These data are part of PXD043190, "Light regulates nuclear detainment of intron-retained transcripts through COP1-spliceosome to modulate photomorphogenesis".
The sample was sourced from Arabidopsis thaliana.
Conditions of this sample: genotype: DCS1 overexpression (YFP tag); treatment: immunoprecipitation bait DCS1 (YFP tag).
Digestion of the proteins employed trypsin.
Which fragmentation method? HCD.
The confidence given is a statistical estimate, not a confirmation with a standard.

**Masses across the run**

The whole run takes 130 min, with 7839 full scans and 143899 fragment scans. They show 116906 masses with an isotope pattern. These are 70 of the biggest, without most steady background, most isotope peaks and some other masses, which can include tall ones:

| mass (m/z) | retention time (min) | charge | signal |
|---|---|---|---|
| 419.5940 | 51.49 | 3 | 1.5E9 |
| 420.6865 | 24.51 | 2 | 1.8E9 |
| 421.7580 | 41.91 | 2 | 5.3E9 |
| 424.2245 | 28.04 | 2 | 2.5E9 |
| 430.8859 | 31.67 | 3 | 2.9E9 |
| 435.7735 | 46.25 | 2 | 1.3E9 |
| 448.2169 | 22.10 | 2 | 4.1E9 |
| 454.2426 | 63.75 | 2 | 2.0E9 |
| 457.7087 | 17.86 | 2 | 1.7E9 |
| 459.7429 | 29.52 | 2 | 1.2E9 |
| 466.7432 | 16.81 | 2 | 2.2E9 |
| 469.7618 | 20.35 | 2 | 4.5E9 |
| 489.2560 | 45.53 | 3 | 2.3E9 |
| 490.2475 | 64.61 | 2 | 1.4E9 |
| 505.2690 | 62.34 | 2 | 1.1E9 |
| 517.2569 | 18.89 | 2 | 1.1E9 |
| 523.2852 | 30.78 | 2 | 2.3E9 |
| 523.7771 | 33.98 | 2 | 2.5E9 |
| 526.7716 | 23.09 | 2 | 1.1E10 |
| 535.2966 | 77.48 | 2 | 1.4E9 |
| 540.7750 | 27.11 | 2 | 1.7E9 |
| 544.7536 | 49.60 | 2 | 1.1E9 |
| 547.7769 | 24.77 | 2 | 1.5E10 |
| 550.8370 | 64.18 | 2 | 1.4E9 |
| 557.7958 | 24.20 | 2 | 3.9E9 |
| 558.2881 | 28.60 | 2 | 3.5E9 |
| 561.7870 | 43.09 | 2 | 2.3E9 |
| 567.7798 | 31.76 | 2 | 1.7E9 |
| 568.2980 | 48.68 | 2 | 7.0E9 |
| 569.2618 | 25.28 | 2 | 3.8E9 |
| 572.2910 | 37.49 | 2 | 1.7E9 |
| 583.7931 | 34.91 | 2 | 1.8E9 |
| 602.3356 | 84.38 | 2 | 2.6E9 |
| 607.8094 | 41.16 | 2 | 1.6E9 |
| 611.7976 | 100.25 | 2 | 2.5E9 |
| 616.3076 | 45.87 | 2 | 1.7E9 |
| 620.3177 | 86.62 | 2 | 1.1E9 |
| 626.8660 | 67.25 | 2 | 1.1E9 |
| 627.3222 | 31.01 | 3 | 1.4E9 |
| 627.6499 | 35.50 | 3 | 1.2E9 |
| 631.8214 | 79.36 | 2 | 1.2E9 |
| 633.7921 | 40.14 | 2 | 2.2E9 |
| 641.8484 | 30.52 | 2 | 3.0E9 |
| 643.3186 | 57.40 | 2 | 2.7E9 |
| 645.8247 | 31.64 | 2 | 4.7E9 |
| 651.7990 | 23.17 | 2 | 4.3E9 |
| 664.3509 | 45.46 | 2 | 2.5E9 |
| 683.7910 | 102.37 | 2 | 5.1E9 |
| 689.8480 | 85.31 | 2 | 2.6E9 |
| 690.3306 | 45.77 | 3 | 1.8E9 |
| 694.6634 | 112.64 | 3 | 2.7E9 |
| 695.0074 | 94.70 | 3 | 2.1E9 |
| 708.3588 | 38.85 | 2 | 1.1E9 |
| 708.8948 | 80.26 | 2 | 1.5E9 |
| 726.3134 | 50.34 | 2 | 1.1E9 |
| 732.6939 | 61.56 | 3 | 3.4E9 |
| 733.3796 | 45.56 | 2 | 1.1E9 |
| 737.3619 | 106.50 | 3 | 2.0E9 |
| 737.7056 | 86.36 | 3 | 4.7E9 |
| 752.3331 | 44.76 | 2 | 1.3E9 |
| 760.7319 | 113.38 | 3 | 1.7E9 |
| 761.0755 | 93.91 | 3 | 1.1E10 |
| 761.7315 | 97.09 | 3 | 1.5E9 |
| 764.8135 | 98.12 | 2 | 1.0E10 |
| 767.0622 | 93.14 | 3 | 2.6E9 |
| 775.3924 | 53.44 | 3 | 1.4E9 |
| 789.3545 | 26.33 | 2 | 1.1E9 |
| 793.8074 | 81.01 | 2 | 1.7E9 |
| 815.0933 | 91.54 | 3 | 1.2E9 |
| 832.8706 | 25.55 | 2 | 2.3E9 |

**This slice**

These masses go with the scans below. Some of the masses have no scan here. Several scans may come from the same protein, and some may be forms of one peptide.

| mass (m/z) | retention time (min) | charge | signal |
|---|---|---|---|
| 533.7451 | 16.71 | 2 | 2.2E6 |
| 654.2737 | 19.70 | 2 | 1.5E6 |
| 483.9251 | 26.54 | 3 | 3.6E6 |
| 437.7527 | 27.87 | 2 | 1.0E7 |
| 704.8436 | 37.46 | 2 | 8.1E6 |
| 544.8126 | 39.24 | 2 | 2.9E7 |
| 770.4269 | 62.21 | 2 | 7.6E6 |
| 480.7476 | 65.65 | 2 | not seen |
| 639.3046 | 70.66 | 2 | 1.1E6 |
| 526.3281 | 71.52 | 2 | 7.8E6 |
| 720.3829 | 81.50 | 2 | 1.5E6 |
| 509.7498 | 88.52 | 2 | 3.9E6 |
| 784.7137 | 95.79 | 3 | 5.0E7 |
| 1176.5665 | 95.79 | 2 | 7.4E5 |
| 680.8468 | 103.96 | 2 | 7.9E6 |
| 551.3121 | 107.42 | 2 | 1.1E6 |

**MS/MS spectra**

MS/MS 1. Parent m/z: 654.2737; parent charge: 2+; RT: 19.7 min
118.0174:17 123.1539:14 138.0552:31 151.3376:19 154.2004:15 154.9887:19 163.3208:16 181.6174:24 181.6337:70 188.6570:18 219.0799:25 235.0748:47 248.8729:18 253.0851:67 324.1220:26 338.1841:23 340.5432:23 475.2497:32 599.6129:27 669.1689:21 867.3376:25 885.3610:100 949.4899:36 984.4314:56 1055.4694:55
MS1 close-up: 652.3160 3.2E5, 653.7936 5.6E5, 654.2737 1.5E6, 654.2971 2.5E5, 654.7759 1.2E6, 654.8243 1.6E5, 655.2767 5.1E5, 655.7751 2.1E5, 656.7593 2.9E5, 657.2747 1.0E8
ID: LSHDTDSEVAM[Oxidation]S
Match probability: 0.85
Also possible: -
Annotated peaks: 253.0851 = y2 +M[Oxidation]S, 324.1220 = y3 +A, 338.1841 = b3 +LSH, 885.3610 = b8, 984.4314 = b9 +V, 1055.4694 = b10 +A, 235.0748 = y2-H2O, 219.0799 = int(AM[Oxidation])

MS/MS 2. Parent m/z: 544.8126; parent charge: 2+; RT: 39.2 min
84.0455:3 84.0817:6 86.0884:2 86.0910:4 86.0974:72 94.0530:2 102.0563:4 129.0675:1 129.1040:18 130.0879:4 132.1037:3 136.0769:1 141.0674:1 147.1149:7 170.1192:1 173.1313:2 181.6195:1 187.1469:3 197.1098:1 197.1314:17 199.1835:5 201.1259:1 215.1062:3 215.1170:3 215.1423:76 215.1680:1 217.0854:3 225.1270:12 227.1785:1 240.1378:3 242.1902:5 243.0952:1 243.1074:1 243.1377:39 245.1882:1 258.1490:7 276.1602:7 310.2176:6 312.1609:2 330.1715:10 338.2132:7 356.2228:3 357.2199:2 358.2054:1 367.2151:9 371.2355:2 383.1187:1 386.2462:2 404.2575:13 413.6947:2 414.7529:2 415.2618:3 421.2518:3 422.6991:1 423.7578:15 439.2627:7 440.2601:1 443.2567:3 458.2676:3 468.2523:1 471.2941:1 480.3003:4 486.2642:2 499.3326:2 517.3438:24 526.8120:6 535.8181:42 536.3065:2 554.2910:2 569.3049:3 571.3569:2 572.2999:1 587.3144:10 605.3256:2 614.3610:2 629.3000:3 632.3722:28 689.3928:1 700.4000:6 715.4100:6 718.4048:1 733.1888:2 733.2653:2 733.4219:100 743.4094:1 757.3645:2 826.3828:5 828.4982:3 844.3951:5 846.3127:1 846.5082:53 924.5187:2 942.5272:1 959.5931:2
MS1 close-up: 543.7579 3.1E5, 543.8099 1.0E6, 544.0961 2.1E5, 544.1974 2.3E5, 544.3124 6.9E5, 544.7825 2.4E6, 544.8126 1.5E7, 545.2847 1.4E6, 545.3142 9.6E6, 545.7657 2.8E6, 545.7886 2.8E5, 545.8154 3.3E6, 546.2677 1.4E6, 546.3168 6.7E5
ID: ELITDLKEK
Match probability: 0.99
Also possible: -
Annotated peaks: 147.1149 = y1 +K, 276.1602 = y2 +E, 404.2575 = y3 +K, 517.3438 = y4 +L, 632.3722 = y5 +D, 733.4219 = y6 +T, 367.2151 = y6^2, 846.5082 = y7 +I, 423.7578 = y7^2, 959.5931 = y8 +L, 480.3003 = y8^2, 243.1377 = b2 +EL, 356.2228 = b3 +I, 572.2999 = b5 +TD, 942.5272 = b8 +LKE, 129.1040 = y1-H2O, 130.0879 = y1-NH3, 258.1490 = y2-H2O, 386.2462 = y3-H2O, 499.3326 = y4-H2O, 614.3610 = y5-H2O, 715.4100 = y6-H2O, 358.2054 = y6-H2O^2, 828.4982 = y7-H2O, 414.7529 = y7-H2O^2, 471.2941 = y8-H2O^2, 225.1270 = b2-H2O, 338.2132 = b3-H2O, 439.2627 = b4-H2O, 554.2910 = b5-H2O, 924.5187 = b8-H2O, 102.0563 = a1, 215.1423 = a2, 535.8181 = parent-H2O^2, 536.3065 = parent-NH3^2, 199.1835 = int(LI-CO), 217.0854 = int(TD), 227.1785 = int(LI), 242.1902 = int(LK), 312.1609 = int(ITD-H2O), 330.1715 = int(ITD), 357.2199 = int(DLK), 371.2355 = int(LKE), 443.2567 = int(LITD), 458.2676 = int(TDLK), 486.2642 = int(DLKE), 84.0455 = E-H2O immonium, 84.0817 = K-NH3 immonium, 86.0974 = L/I immonium

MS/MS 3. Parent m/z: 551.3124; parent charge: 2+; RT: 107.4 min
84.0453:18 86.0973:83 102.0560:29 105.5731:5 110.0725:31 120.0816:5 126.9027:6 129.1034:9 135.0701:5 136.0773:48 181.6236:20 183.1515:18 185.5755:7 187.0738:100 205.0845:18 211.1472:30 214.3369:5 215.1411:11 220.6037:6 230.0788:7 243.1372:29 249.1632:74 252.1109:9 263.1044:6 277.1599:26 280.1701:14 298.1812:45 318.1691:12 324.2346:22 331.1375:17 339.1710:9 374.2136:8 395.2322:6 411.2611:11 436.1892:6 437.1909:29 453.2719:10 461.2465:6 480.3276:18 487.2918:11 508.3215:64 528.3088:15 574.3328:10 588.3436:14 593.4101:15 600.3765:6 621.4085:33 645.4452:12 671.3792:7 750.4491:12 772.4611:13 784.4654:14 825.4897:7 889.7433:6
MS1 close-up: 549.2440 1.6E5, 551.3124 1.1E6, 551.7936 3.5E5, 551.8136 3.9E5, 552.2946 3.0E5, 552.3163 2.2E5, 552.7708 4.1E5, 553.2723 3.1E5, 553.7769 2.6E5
ID: YIPLSPILEG
Match probability: 0.99
Also possible: -
Annotated peaks: 205.0845 = y2 +EG, 318.1691 = y3 +L, 528.3088 = y5 +PI, 825.4897 = y8 +PLS, 277.1599 = b2 +YI, 374.2136 = b3 +P, 487.2918 = b4 +L, 574.3328 = b5 +S, 671.3792 = b6 +P, 784.4654 = b7 +I, 187.0738 = y2-H2O, 249.1632 = a2, 183.1515 = int(IP-CO), 211.1472 = int(IP), 215.1411 = int(LE-CO), 243.1372 = int(LE), 280.1701 = int(PLS-H2O), 298.1812 = int(PLS), 324.2346 = int(IPL), 395.2322 = int(PLSP), 508.3215 = int(PLSPI), 621.4085 = int(PLSPIL), 84.0453 = E-H2O immonium, 86.0973 = L/I immonium, 102.0560 = E immonium, 136.0773 = Y immonium

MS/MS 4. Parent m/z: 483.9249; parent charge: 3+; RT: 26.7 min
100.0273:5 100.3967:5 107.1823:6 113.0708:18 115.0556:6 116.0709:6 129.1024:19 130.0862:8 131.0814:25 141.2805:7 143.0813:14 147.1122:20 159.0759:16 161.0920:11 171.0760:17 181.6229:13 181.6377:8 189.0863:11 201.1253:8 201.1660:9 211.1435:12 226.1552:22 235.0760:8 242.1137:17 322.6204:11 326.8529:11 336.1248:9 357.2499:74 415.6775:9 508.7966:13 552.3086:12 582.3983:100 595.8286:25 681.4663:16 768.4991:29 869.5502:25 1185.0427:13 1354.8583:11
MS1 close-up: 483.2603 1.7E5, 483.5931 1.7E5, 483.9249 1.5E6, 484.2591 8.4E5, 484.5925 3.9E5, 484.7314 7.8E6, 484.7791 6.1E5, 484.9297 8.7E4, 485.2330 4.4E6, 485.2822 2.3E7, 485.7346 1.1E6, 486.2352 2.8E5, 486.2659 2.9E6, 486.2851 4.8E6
ID: ASTSSM[Oxidation]TSVPKPLK
Match probability: 0.99
Also possible: -
Annotated peaks: 147.1122 = y1 +K, 357.2499 = y3 +PL, 582.3983 = y5 +PK, 681.4663 = y6 +V, 768.4991 = y7 +S, 869.5502 = y8 +T, 508.7966 = y9^2 +M[Oxidation], 552.3086 = y10^2 +S, 595.8286 = y11^2 +S, 159.0759 = b2 +AS, 129.1024 = y1-H2O, 130.0862 = y1-NH3, 242.1137 = b3-H2O, 131.0814 = a2, 161.0920 = int(ST-CO), 171.0760 = int(ST-H2O), 189.0863 = int(ST), 211.1435 = int(PL), 226.1552 = int(PK), 235.0760 = int(SM[Oxidation]), 336.1248 = int(SM[Oxidation]T)

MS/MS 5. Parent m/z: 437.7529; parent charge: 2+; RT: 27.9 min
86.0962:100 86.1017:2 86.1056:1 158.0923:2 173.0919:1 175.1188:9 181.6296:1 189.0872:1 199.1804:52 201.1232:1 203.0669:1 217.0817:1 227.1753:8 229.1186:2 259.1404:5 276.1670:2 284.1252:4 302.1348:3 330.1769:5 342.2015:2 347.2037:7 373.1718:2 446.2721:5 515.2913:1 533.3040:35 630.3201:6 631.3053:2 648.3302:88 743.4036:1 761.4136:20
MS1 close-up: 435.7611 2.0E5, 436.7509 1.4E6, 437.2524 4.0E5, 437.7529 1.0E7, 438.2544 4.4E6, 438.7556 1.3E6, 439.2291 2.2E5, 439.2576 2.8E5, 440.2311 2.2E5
ID: IIDSVATR
Match probability: 0.99
Also possible: -
Annotated peaks: 175.1188 = y1 +R, 276.1670 = y2 +T, 347.2037 = y3 +A, 446.2721 = y4 +V, 533.3040 = y5 +S, 648.3302 = y6 +D, 761.4136 = y7 +I, 227.1753 = b2 +II, 342.2015 = b3 +D, 158.0923 = y1-NH3, 259.1404 = y2-NH3, 330.1769 = y3-NH3, 515.2913 = y5-H2O, 630.3201 = y6-H2O, 631.3053 = y6-NH3, 743.4036 = y7-H2O, 199.1804 = a2, 173.0919 = int(AT), 201.1232 = int(ID-CO), 203.0669 = int(DS), 229.1186 = int(ID), 284.1252 = int(DSV-H2O), 302.1348 = int(DSV), 373.1718 = int(DSVA), 86.0962 = L/I immonium

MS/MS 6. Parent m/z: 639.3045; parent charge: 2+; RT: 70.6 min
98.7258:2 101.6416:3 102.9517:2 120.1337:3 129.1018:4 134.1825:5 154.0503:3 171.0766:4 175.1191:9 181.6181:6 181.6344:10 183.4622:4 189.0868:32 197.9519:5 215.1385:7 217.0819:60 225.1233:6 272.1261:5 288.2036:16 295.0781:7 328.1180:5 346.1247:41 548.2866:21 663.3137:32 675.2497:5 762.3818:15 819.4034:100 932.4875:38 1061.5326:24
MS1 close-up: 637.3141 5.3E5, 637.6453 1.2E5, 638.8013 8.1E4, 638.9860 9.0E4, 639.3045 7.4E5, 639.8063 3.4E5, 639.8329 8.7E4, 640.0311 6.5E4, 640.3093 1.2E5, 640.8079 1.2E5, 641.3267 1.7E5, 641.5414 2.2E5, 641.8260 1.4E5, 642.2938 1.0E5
ID: SEELGVDMEIR
Match probability: 0.99
Also possible: -
Annotated peaks: 175.1191 = y1 +R, 288.2036 = y2 +I, 548.2866 = y4 +ME, 663.3137 = y5 +D, 762.3818 = y6 +V, 819.4034 = y7 +G, 932.4875 = y8 +L, 1061.5326 = y9 +E, 217.0819 = b2 +SE, 346.1247 = b3 +E, 328.1180 = b3-H2O, 189.0868 = a2, 272.1261 = int(GVD)

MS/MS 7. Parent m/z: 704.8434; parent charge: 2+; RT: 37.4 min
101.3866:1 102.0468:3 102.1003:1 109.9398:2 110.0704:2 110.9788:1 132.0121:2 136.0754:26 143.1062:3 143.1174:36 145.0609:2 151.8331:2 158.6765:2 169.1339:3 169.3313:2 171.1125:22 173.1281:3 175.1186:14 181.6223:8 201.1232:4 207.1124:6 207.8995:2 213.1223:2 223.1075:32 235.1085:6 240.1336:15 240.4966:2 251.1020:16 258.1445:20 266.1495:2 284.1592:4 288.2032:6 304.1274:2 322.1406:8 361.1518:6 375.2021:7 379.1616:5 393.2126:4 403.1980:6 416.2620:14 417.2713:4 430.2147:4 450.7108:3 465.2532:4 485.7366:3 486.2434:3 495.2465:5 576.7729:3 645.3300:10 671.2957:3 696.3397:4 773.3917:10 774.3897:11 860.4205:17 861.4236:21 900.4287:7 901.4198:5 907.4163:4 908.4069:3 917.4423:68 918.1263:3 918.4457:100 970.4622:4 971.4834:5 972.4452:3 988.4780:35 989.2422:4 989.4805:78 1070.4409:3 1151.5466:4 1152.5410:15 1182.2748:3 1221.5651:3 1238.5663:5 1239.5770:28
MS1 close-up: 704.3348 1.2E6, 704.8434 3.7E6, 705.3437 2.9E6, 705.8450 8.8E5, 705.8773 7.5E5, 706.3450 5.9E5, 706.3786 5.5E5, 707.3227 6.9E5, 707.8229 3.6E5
ID: GISYAGSQNDQIR
Match probability: 0.99
Also possible: -
Annotated peaks: 175.1186 = y1 +R, 288.2032 = y2 +I, 416.2620 = y3 +Q, 645.3300 = y5 +ND, 773.3917 = y6 +Q, 860.4205 = y7 +S, 917.4423 = y8 +G, 988.4780 = y9 +A, 1151.5466 = y10 +Y, 1238.5663 = y11 +S, 171.1125 = b2 +GI, 258.1445 = b3 +S, 450.7108 = y8-NH3^2, 970.4622 = y9-H2O, 485.7366 = y9-H2O^2, 240.1336 = b3-H2O, 403.1980 = b4-H2O, 143.1174 = a2, 145.0609 = int(GS), 173.1281 = int(IS-CO), 201.1232 = int(IS), 207.1124 = int(YA-CO), 223.1075 = int(SY-CO), 235.1085 = int(YA), 251.1020 = int(SY), 304.1274 = int(SYA-H2O), 322.1406 = int(SYA), 379.1616 = int(SYAG), 136.0754 = Y immonium

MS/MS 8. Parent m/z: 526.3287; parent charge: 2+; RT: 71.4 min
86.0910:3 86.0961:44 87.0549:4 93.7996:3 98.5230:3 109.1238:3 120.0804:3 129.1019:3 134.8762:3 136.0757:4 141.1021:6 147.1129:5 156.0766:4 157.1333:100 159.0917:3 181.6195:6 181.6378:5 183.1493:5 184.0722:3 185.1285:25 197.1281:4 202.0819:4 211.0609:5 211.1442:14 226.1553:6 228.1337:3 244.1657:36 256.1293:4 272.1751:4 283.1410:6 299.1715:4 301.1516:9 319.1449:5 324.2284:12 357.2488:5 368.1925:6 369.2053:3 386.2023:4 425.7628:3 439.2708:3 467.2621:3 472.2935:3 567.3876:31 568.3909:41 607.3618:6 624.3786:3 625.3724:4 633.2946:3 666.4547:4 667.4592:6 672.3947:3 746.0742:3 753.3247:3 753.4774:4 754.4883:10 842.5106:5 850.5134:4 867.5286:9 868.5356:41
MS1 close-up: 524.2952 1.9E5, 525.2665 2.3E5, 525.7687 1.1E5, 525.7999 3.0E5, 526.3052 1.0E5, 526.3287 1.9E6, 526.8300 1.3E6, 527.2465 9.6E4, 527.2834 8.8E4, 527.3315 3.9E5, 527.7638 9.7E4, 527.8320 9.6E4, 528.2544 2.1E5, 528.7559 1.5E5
ID: AINSVPLLPK
Match probability: 0.99
Also possible: -
Annotated peaks: 147.1129 = y1 +K, 244.1657 = y2 +P, 357.2488 = y3 +L, 567.3876 = y5 +PL, 666.4547 = y6 +V, 867.5286 = y8 +NS, 185.1285 = b2 +AI, 299.1715 = b3 +N, 386.2023 = b4 +S, 129.1019 = y1-H2O, 226.1553 = y2-H2O, 368.1925 = b4-H2O, 467.2621 = b5-H2O, 157.1333 = a2, 183.1493 = int(PL-CO), 184.0722 = int(NS-H2O), 197.1281 = int(VP), 202.0819 = int(NS), 211.1442 = int(PL), 228.1337 = int(IN), 283.1410 = int(NSV-H2O), 301.1516 = int(NSV), 324.2284 = int(PLL), 86.0961 = L/I immonium, 87.0549 = N immonium

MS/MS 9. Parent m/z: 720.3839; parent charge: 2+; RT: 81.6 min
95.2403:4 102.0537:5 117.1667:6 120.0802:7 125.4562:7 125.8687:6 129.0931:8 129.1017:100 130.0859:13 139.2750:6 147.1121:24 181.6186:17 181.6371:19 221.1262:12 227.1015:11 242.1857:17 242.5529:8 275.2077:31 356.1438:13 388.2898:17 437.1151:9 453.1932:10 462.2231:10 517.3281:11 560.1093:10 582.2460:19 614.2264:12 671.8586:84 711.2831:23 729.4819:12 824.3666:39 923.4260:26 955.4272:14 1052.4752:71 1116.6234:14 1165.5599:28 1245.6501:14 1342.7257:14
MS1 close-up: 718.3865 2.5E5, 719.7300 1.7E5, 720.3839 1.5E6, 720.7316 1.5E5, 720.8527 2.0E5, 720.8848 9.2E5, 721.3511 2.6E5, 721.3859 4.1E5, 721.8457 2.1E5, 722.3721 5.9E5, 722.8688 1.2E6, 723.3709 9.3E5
ID: PPEEEEIVELKK
Match probability: 0.99
Also possible: -
Annotated peaks: 147.1121 = y1 +K, 275.2077 = y2 +K, 388.2898 = y3 +L, 517.3281 = y4 +E, 729.4819 = y6 +IV, 1116.6234 = y9 +EEE, 1245.6501 = y10 +E, 1342.7257 = y11 +P, 671.8586 = y11^2, 453.1932 = b4, 582.2460 = b5 +E, 711.2831 = b6 +E, 824.3666 = b7 +I, 923.4260 = b8 +V, 1052.4752 = b9 +E, 1165.5599 = b10 +L, 129.1017 = y1-H2O, 130.0859 = y1-NH3, 227.1015 = int(PE), 242.1857 = int(LK), 356.1438 = int(PEE), 614.2264 = int(PEEEE), 102.0537 = E immonium

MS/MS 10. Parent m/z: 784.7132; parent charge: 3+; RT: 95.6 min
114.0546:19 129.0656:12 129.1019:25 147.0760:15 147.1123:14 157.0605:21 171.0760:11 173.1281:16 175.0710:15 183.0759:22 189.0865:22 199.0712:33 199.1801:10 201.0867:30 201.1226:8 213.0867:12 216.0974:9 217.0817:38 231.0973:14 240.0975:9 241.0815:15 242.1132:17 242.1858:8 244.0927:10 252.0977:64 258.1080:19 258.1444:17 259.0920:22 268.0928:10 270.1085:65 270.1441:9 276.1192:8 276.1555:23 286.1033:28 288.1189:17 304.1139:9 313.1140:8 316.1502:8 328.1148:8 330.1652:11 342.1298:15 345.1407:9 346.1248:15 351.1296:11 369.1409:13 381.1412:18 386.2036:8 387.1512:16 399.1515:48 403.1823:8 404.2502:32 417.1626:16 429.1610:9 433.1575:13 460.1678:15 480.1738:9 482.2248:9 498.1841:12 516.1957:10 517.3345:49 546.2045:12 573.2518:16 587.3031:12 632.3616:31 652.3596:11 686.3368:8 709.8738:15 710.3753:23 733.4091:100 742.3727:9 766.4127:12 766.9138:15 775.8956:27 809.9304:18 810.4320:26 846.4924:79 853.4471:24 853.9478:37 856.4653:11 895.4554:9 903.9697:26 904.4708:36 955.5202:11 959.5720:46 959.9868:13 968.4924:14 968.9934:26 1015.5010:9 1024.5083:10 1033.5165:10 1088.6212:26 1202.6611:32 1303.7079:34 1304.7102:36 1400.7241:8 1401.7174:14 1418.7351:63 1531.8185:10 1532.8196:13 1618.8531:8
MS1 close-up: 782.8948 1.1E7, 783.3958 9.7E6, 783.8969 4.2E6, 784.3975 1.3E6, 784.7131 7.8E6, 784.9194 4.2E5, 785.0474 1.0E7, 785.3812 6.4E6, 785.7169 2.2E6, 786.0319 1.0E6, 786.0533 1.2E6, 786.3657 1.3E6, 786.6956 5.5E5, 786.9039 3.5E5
Against scan 2, the neutral mass is about 1263.51 Da heavier. Shared peaks include scan 2's y1, y2, y3, y4, y5, y6, y7 and y8.
ID: [Acetyl]-ASSEETSSIDTNELITDLKEK
Match probability: 0.85
Also possible: -
Annotated peaks: 147.1123 = y1 +K, 276.1555 = y2 +E, 404.2502 = y3 +K, 517.3345 = y4 +L, 632.3616 = y5 +D, 733.4091 = y6 +T, 846.4924 = y7 +I, 959.5720 = y8 +L, 1088.6212 = y9 +E, 1202.6611 = y10 +N, 1303.7079 = y11 +T, 652.3596 = y11^2, 1418.7351 = y12 +D, 709.8738 = y12^2, 1531.8185 = y13 +I, 766.4127 = y13^2, 1618.8531 = y14 +S, 809.9304 = y14^2, 853.4471 = y15^2 +S, 903.9697 = y16^2 +T, 968.4924 = y17^2 +E, 114.0546 = b1 +[Acetyl]-A, 201.0867 = b2 +S, 288.1189 = b3 +S, 417.1626 = b4 +E, 546.2045 = b5 +E, 129.1019 = y1-H2O, 258.1444 = y2-H2O, 1400.7241 = y12-H2O, 1401.7174 = y12-NH3, 895.4554 = y16-NH3^2, 959.9868 = y17-NH3^2, 1024.5083 = y18-NH3^2, 183.0759 = b2-H2O, 270.1085 = b3-H2O, 399.1515 = b4-H2O, 147.0760 = int(SS-CO), 157.0605 = int(SS-H2O), 171.0760 = int(TS-H2O), 173.1281 = int(SI-CO), 175.0710 = int(SS), 189.0865 = int(TS), 199.0712 = int(SE-H2O), 201.1226 = int(SI), 213.0867 = int(ET-H2O), 216.0974 = int(TN), 217.0817 = int(SE), 231.0973 = int(ET), 241.0815 = int(EE-H2O), 242.1858 = int(LK), 244.0927 = int(NE), 258.1080 = int(TSS-H2O), 259.0920 = int(EE), 276.1192 = int(TSS), 286.1033 = int(SSE-H2O), 304.1139 = int(SSE), 316.1502 = int(SID), 328.1148 = int(SEE-H2O), 330.1652 = int(IDT), 345.1407 = int(TNE), 346.1248 = int(SEE), 403.1823 = int(SSID), 433.1575 = int(SSEE), 460.1678 = int(DTNE), 710.3753 = y12^2 iso1, 766.9138 = y13^2 iso1, 810.4320 = y14^2 iso1, 853.9478 = y15^2 iso1, 904.4708 = y16^2 iso1, 968.9934 = y17^2 iso1, 1304.7102 = y11 iso1, 1532.8196 = y13 iso1

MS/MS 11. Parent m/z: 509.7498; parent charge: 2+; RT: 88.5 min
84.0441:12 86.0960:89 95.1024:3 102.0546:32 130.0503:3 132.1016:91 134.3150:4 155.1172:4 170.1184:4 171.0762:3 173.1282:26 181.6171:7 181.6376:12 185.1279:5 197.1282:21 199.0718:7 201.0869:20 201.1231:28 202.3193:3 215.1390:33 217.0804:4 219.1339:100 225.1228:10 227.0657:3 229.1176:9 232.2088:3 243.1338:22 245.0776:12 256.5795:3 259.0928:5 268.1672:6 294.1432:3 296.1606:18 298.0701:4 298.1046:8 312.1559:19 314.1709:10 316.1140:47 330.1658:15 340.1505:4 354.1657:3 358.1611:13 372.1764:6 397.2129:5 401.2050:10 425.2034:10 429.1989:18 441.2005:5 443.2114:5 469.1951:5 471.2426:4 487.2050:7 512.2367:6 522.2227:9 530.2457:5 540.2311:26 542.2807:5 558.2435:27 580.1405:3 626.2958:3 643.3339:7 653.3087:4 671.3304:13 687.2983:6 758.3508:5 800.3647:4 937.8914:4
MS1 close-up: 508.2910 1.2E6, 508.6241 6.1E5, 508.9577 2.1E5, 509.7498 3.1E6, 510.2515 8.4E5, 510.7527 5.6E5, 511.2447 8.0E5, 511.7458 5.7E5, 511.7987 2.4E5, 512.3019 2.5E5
ID: ELAEDIESL
Match probability: 0.99
Also possible: -
Annotated peaks: 132.1016 = y1 +L, 219.1339 = y2 +S, 243.1338 = b2 +EL, 314.1709 = b3 +A, 443.2114 = b4 +E, 558.2435 = b5 +D, 671.3304 = b6 +I, 800.3647 = b7 +E, 201.1231 = y2-H2O, 330.1658 = y3-H2O, 758.3508 = y7-H2O, 225.1228 = b2-H2O, 296.1606 = b3-H2O, 425.2034 = b4-H2O, 540.2311 = b5-H2O, 653.3087 = b6-H2O, 102.0546 = a1, 215.1390 = a2, 530.2457 = a5, 643.3339 = a6, 185.1279 = int(LA), 199.0718 = int(ES-H2O), 201.0869 = int(AE), 217.0804 = int(ES), 227.0657 = int(ED-H2O), 229.1176 = int(DI), 245.0776 = int(ED), 298.1046 = int(AED-H2O), 316.1140 = int(AED), 340.1505 = int(EDI-H2O), 358.1611 = int(EDI), 429.1989 = int(LAED), 487.2050 = int(EDIE), 84.0441 = E-H2O immonium, 86.0960 = L/I immonium

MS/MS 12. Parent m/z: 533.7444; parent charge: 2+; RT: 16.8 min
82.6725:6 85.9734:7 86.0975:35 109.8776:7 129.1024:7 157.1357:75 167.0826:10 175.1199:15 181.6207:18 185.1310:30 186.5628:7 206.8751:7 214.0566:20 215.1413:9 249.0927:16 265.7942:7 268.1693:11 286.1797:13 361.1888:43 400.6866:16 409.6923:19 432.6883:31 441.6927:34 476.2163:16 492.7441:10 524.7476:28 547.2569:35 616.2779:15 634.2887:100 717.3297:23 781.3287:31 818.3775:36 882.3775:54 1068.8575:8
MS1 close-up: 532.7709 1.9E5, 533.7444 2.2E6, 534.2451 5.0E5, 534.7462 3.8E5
ID: ALTM[Oxidation]SADGER
Match probability: 0.99
Also possible: -
Annotated peaks: 175.1199 = y1 +R, 361.1888 = y3 +GE, 476.2163 = y4 +D, 547.2569 = y5 +A, 634.2887 = y6 +S, 781.3287 = y7 +M[Oxidation], 882.3775 = y8 +T, 441.6927 = y8^2, 185.1310 = b2 +AL, 286.1797 = b3 +T, 616.2779 = y6-H2O, 717.3297 = y7-CH4SO, 818.3775 = y8-CH4SO, 409.6923 = y8-CH4SO^2, 432.6883 = y8-H2O^2, 268.1693 = b3-H2O, 157.1357 = a2, 524.7476 = parent-H2O^2, 215.1413 = int(LT), 249.0927 = int(TM[Oxidation]), 86.0975 = L/I immonium

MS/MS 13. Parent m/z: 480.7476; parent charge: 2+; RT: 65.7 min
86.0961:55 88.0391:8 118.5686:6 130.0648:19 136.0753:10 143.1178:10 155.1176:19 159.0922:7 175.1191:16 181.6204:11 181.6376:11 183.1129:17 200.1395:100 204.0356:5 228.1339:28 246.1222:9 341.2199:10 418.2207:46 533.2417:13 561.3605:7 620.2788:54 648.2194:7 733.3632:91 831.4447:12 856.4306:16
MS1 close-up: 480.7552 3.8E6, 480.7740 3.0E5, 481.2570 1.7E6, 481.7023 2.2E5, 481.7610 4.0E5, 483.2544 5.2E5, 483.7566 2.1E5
ID: NLLSDGWR
Match probability: 0.99
Also possible: -
Annotated peaks: 175.1191 = y1 +R, 418.2207 = y3 +GW, 533.2417 = y4 +D, 620.2788 = y5 +S, 733.3632 = y6 +L, 228.1339 = b2 +NL, 341.2199 = b3 +L, 200.1395 = a2, 86.0961 = L/I immonium, 88.0391 = D immonium, 159.0922 = W immonium

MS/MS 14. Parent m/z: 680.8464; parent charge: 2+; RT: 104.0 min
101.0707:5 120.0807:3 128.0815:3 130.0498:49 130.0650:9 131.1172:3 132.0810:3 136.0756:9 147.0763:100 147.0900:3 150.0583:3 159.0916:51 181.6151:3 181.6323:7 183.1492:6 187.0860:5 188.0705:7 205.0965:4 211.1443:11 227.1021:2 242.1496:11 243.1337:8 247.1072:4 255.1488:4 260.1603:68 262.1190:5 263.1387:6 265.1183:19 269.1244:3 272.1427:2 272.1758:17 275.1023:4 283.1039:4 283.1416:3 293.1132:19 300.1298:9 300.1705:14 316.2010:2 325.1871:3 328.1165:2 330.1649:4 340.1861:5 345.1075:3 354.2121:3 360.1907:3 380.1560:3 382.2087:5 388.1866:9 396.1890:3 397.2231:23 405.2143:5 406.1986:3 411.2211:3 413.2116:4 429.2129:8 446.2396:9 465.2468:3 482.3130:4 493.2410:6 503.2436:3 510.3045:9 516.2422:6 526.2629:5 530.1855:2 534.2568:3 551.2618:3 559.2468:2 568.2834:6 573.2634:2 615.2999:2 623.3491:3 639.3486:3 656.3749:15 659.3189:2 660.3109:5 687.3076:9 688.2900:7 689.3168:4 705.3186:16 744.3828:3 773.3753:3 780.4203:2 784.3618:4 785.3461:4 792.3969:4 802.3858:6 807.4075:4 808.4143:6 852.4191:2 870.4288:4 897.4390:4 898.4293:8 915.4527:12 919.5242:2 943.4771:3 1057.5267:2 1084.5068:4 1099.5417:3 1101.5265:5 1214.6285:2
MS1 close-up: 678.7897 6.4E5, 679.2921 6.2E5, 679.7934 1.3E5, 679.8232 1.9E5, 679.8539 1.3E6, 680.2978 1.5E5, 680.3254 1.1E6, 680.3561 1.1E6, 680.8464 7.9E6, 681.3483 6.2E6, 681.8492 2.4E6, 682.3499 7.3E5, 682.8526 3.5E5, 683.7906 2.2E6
ID: EYLQGNPLWLQ
Match probability: 0.99
Also possible: -
Annotated peaks: 147.0763 = y1 +Q, 260.1603 = y2 +L, 446.2396 = y3 +W, 656.3749 = y5 +PL, 293.1132 = b2 +EY, 406.1986 = b3 +L, 534.2568 = b4 +Q, 705.3186 = b6 +GN, 915.4527 = b8 +PL, 1101.5265 = b9 +W, 1214.6285 = b10 +L, 130.0498 = y1-NH3, 242.1496 = y2-H2O, 243.1337 = y2-NH3, 429.2129 = y3-NH3, 639.3486 = y5-NH3, 275.1023 = b2-H2O, 388.1866 = b3-H2O, 516.2422 = b4-H2O, 573.2634 = b5-H2O, 687.3076 = b6-H2O, 688.2900 = b6-NH3, 784.3618 = b7-H2O, 785.3461 = b7-NH3, 897.4390 = b8-H2O, 898.4293 = b8-NH3, 1084.5068 = b9-NH3, 265.1183 = a2, 183.1492 = int(PL-CO), 211.1443 = int(PL), 269.1244 = int(GNP), 272.1758 = int(LW-CO), 300.1298 = int(QGN), 300.1705 = int(LW), 325.1871 = int(NPL), 382.2087 = int(GNPL), 397.2231 = int(PLW), 405.2143 = int(YLQ), 413.2116 = int(LQGN), 510.3045 = int(PLWL), 101.0707 = Q immonium, 136.0756 = Y immonium, 159.0916 = W immonium

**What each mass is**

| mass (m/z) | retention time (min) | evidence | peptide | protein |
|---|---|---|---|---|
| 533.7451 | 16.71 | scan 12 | ALTM[Oxidation]SADGER | RPN1A |
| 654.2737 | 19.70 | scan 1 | LSHDTDSEVAM[Oxidation]S | RPN1A |
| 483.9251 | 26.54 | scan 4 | ASTSSM[Oxidation]TSVPKPLK | RPN1A |
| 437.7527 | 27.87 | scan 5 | IIDSVATR | At1g62640 |
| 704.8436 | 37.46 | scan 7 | GISYAGSQNDQIR | RPN1A |
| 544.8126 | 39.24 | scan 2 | ELITDLKEK | CURT1A |
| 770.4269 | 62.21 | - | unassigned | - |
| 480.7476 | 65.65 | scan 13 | NLLSDGWR | PXM16 |
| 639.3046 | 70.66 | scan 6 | SEELGVDMEIR | RPN1A |
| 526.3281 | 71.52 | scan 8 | AINSVPLLPK | CURT1A |
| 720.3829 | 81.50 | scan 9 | PPEEEEIVELKK | RPS9 |
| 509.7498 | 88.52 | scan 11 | ELAEDIESL | CURT1A |
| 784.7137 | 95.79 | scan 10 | [Acetyl]-ASSEETSSIDTNELITDLKEK | CURT1A |
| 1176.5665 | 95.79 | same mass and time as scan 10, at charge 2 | [Acetyl]-ASSEETSSIDTNELITDLKEK | CURT1A |
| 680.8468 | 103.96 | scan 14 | EYLQGNPLWLQ | RPS9 |
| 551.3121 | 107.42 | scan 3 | YIPLSPILEG | RPN1A (or a close relative) |

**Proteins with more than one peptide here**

- Scans 1, 3, 4, 6, 7 and 12: 6 peptides of 26S proteasome non-ATPase regulatory subunit 2 homolog A (RPN1A, Q9SIV2). These scans cover residues 78-91, 124-133, 491-503, 645-655, 695-706 and 869-878 of its 891 residues. 1 of the peptides could also come from a close relative.
- Scans 2, 8, 10 and 11: 4 peptides of Protein CURVATURE THYLAKOID 1A, chloroplastic (CURT1A, O04616). These scans cover residues 63-83, 113-122 and 148-156 of its 164 residues.
- Scans 9 and 14: 2 peptides of Small ribosomal subunit protein uS9c (RPS9, Q9XJ27). These scans cover residues 57-68 and 114-124 of its 208 residues.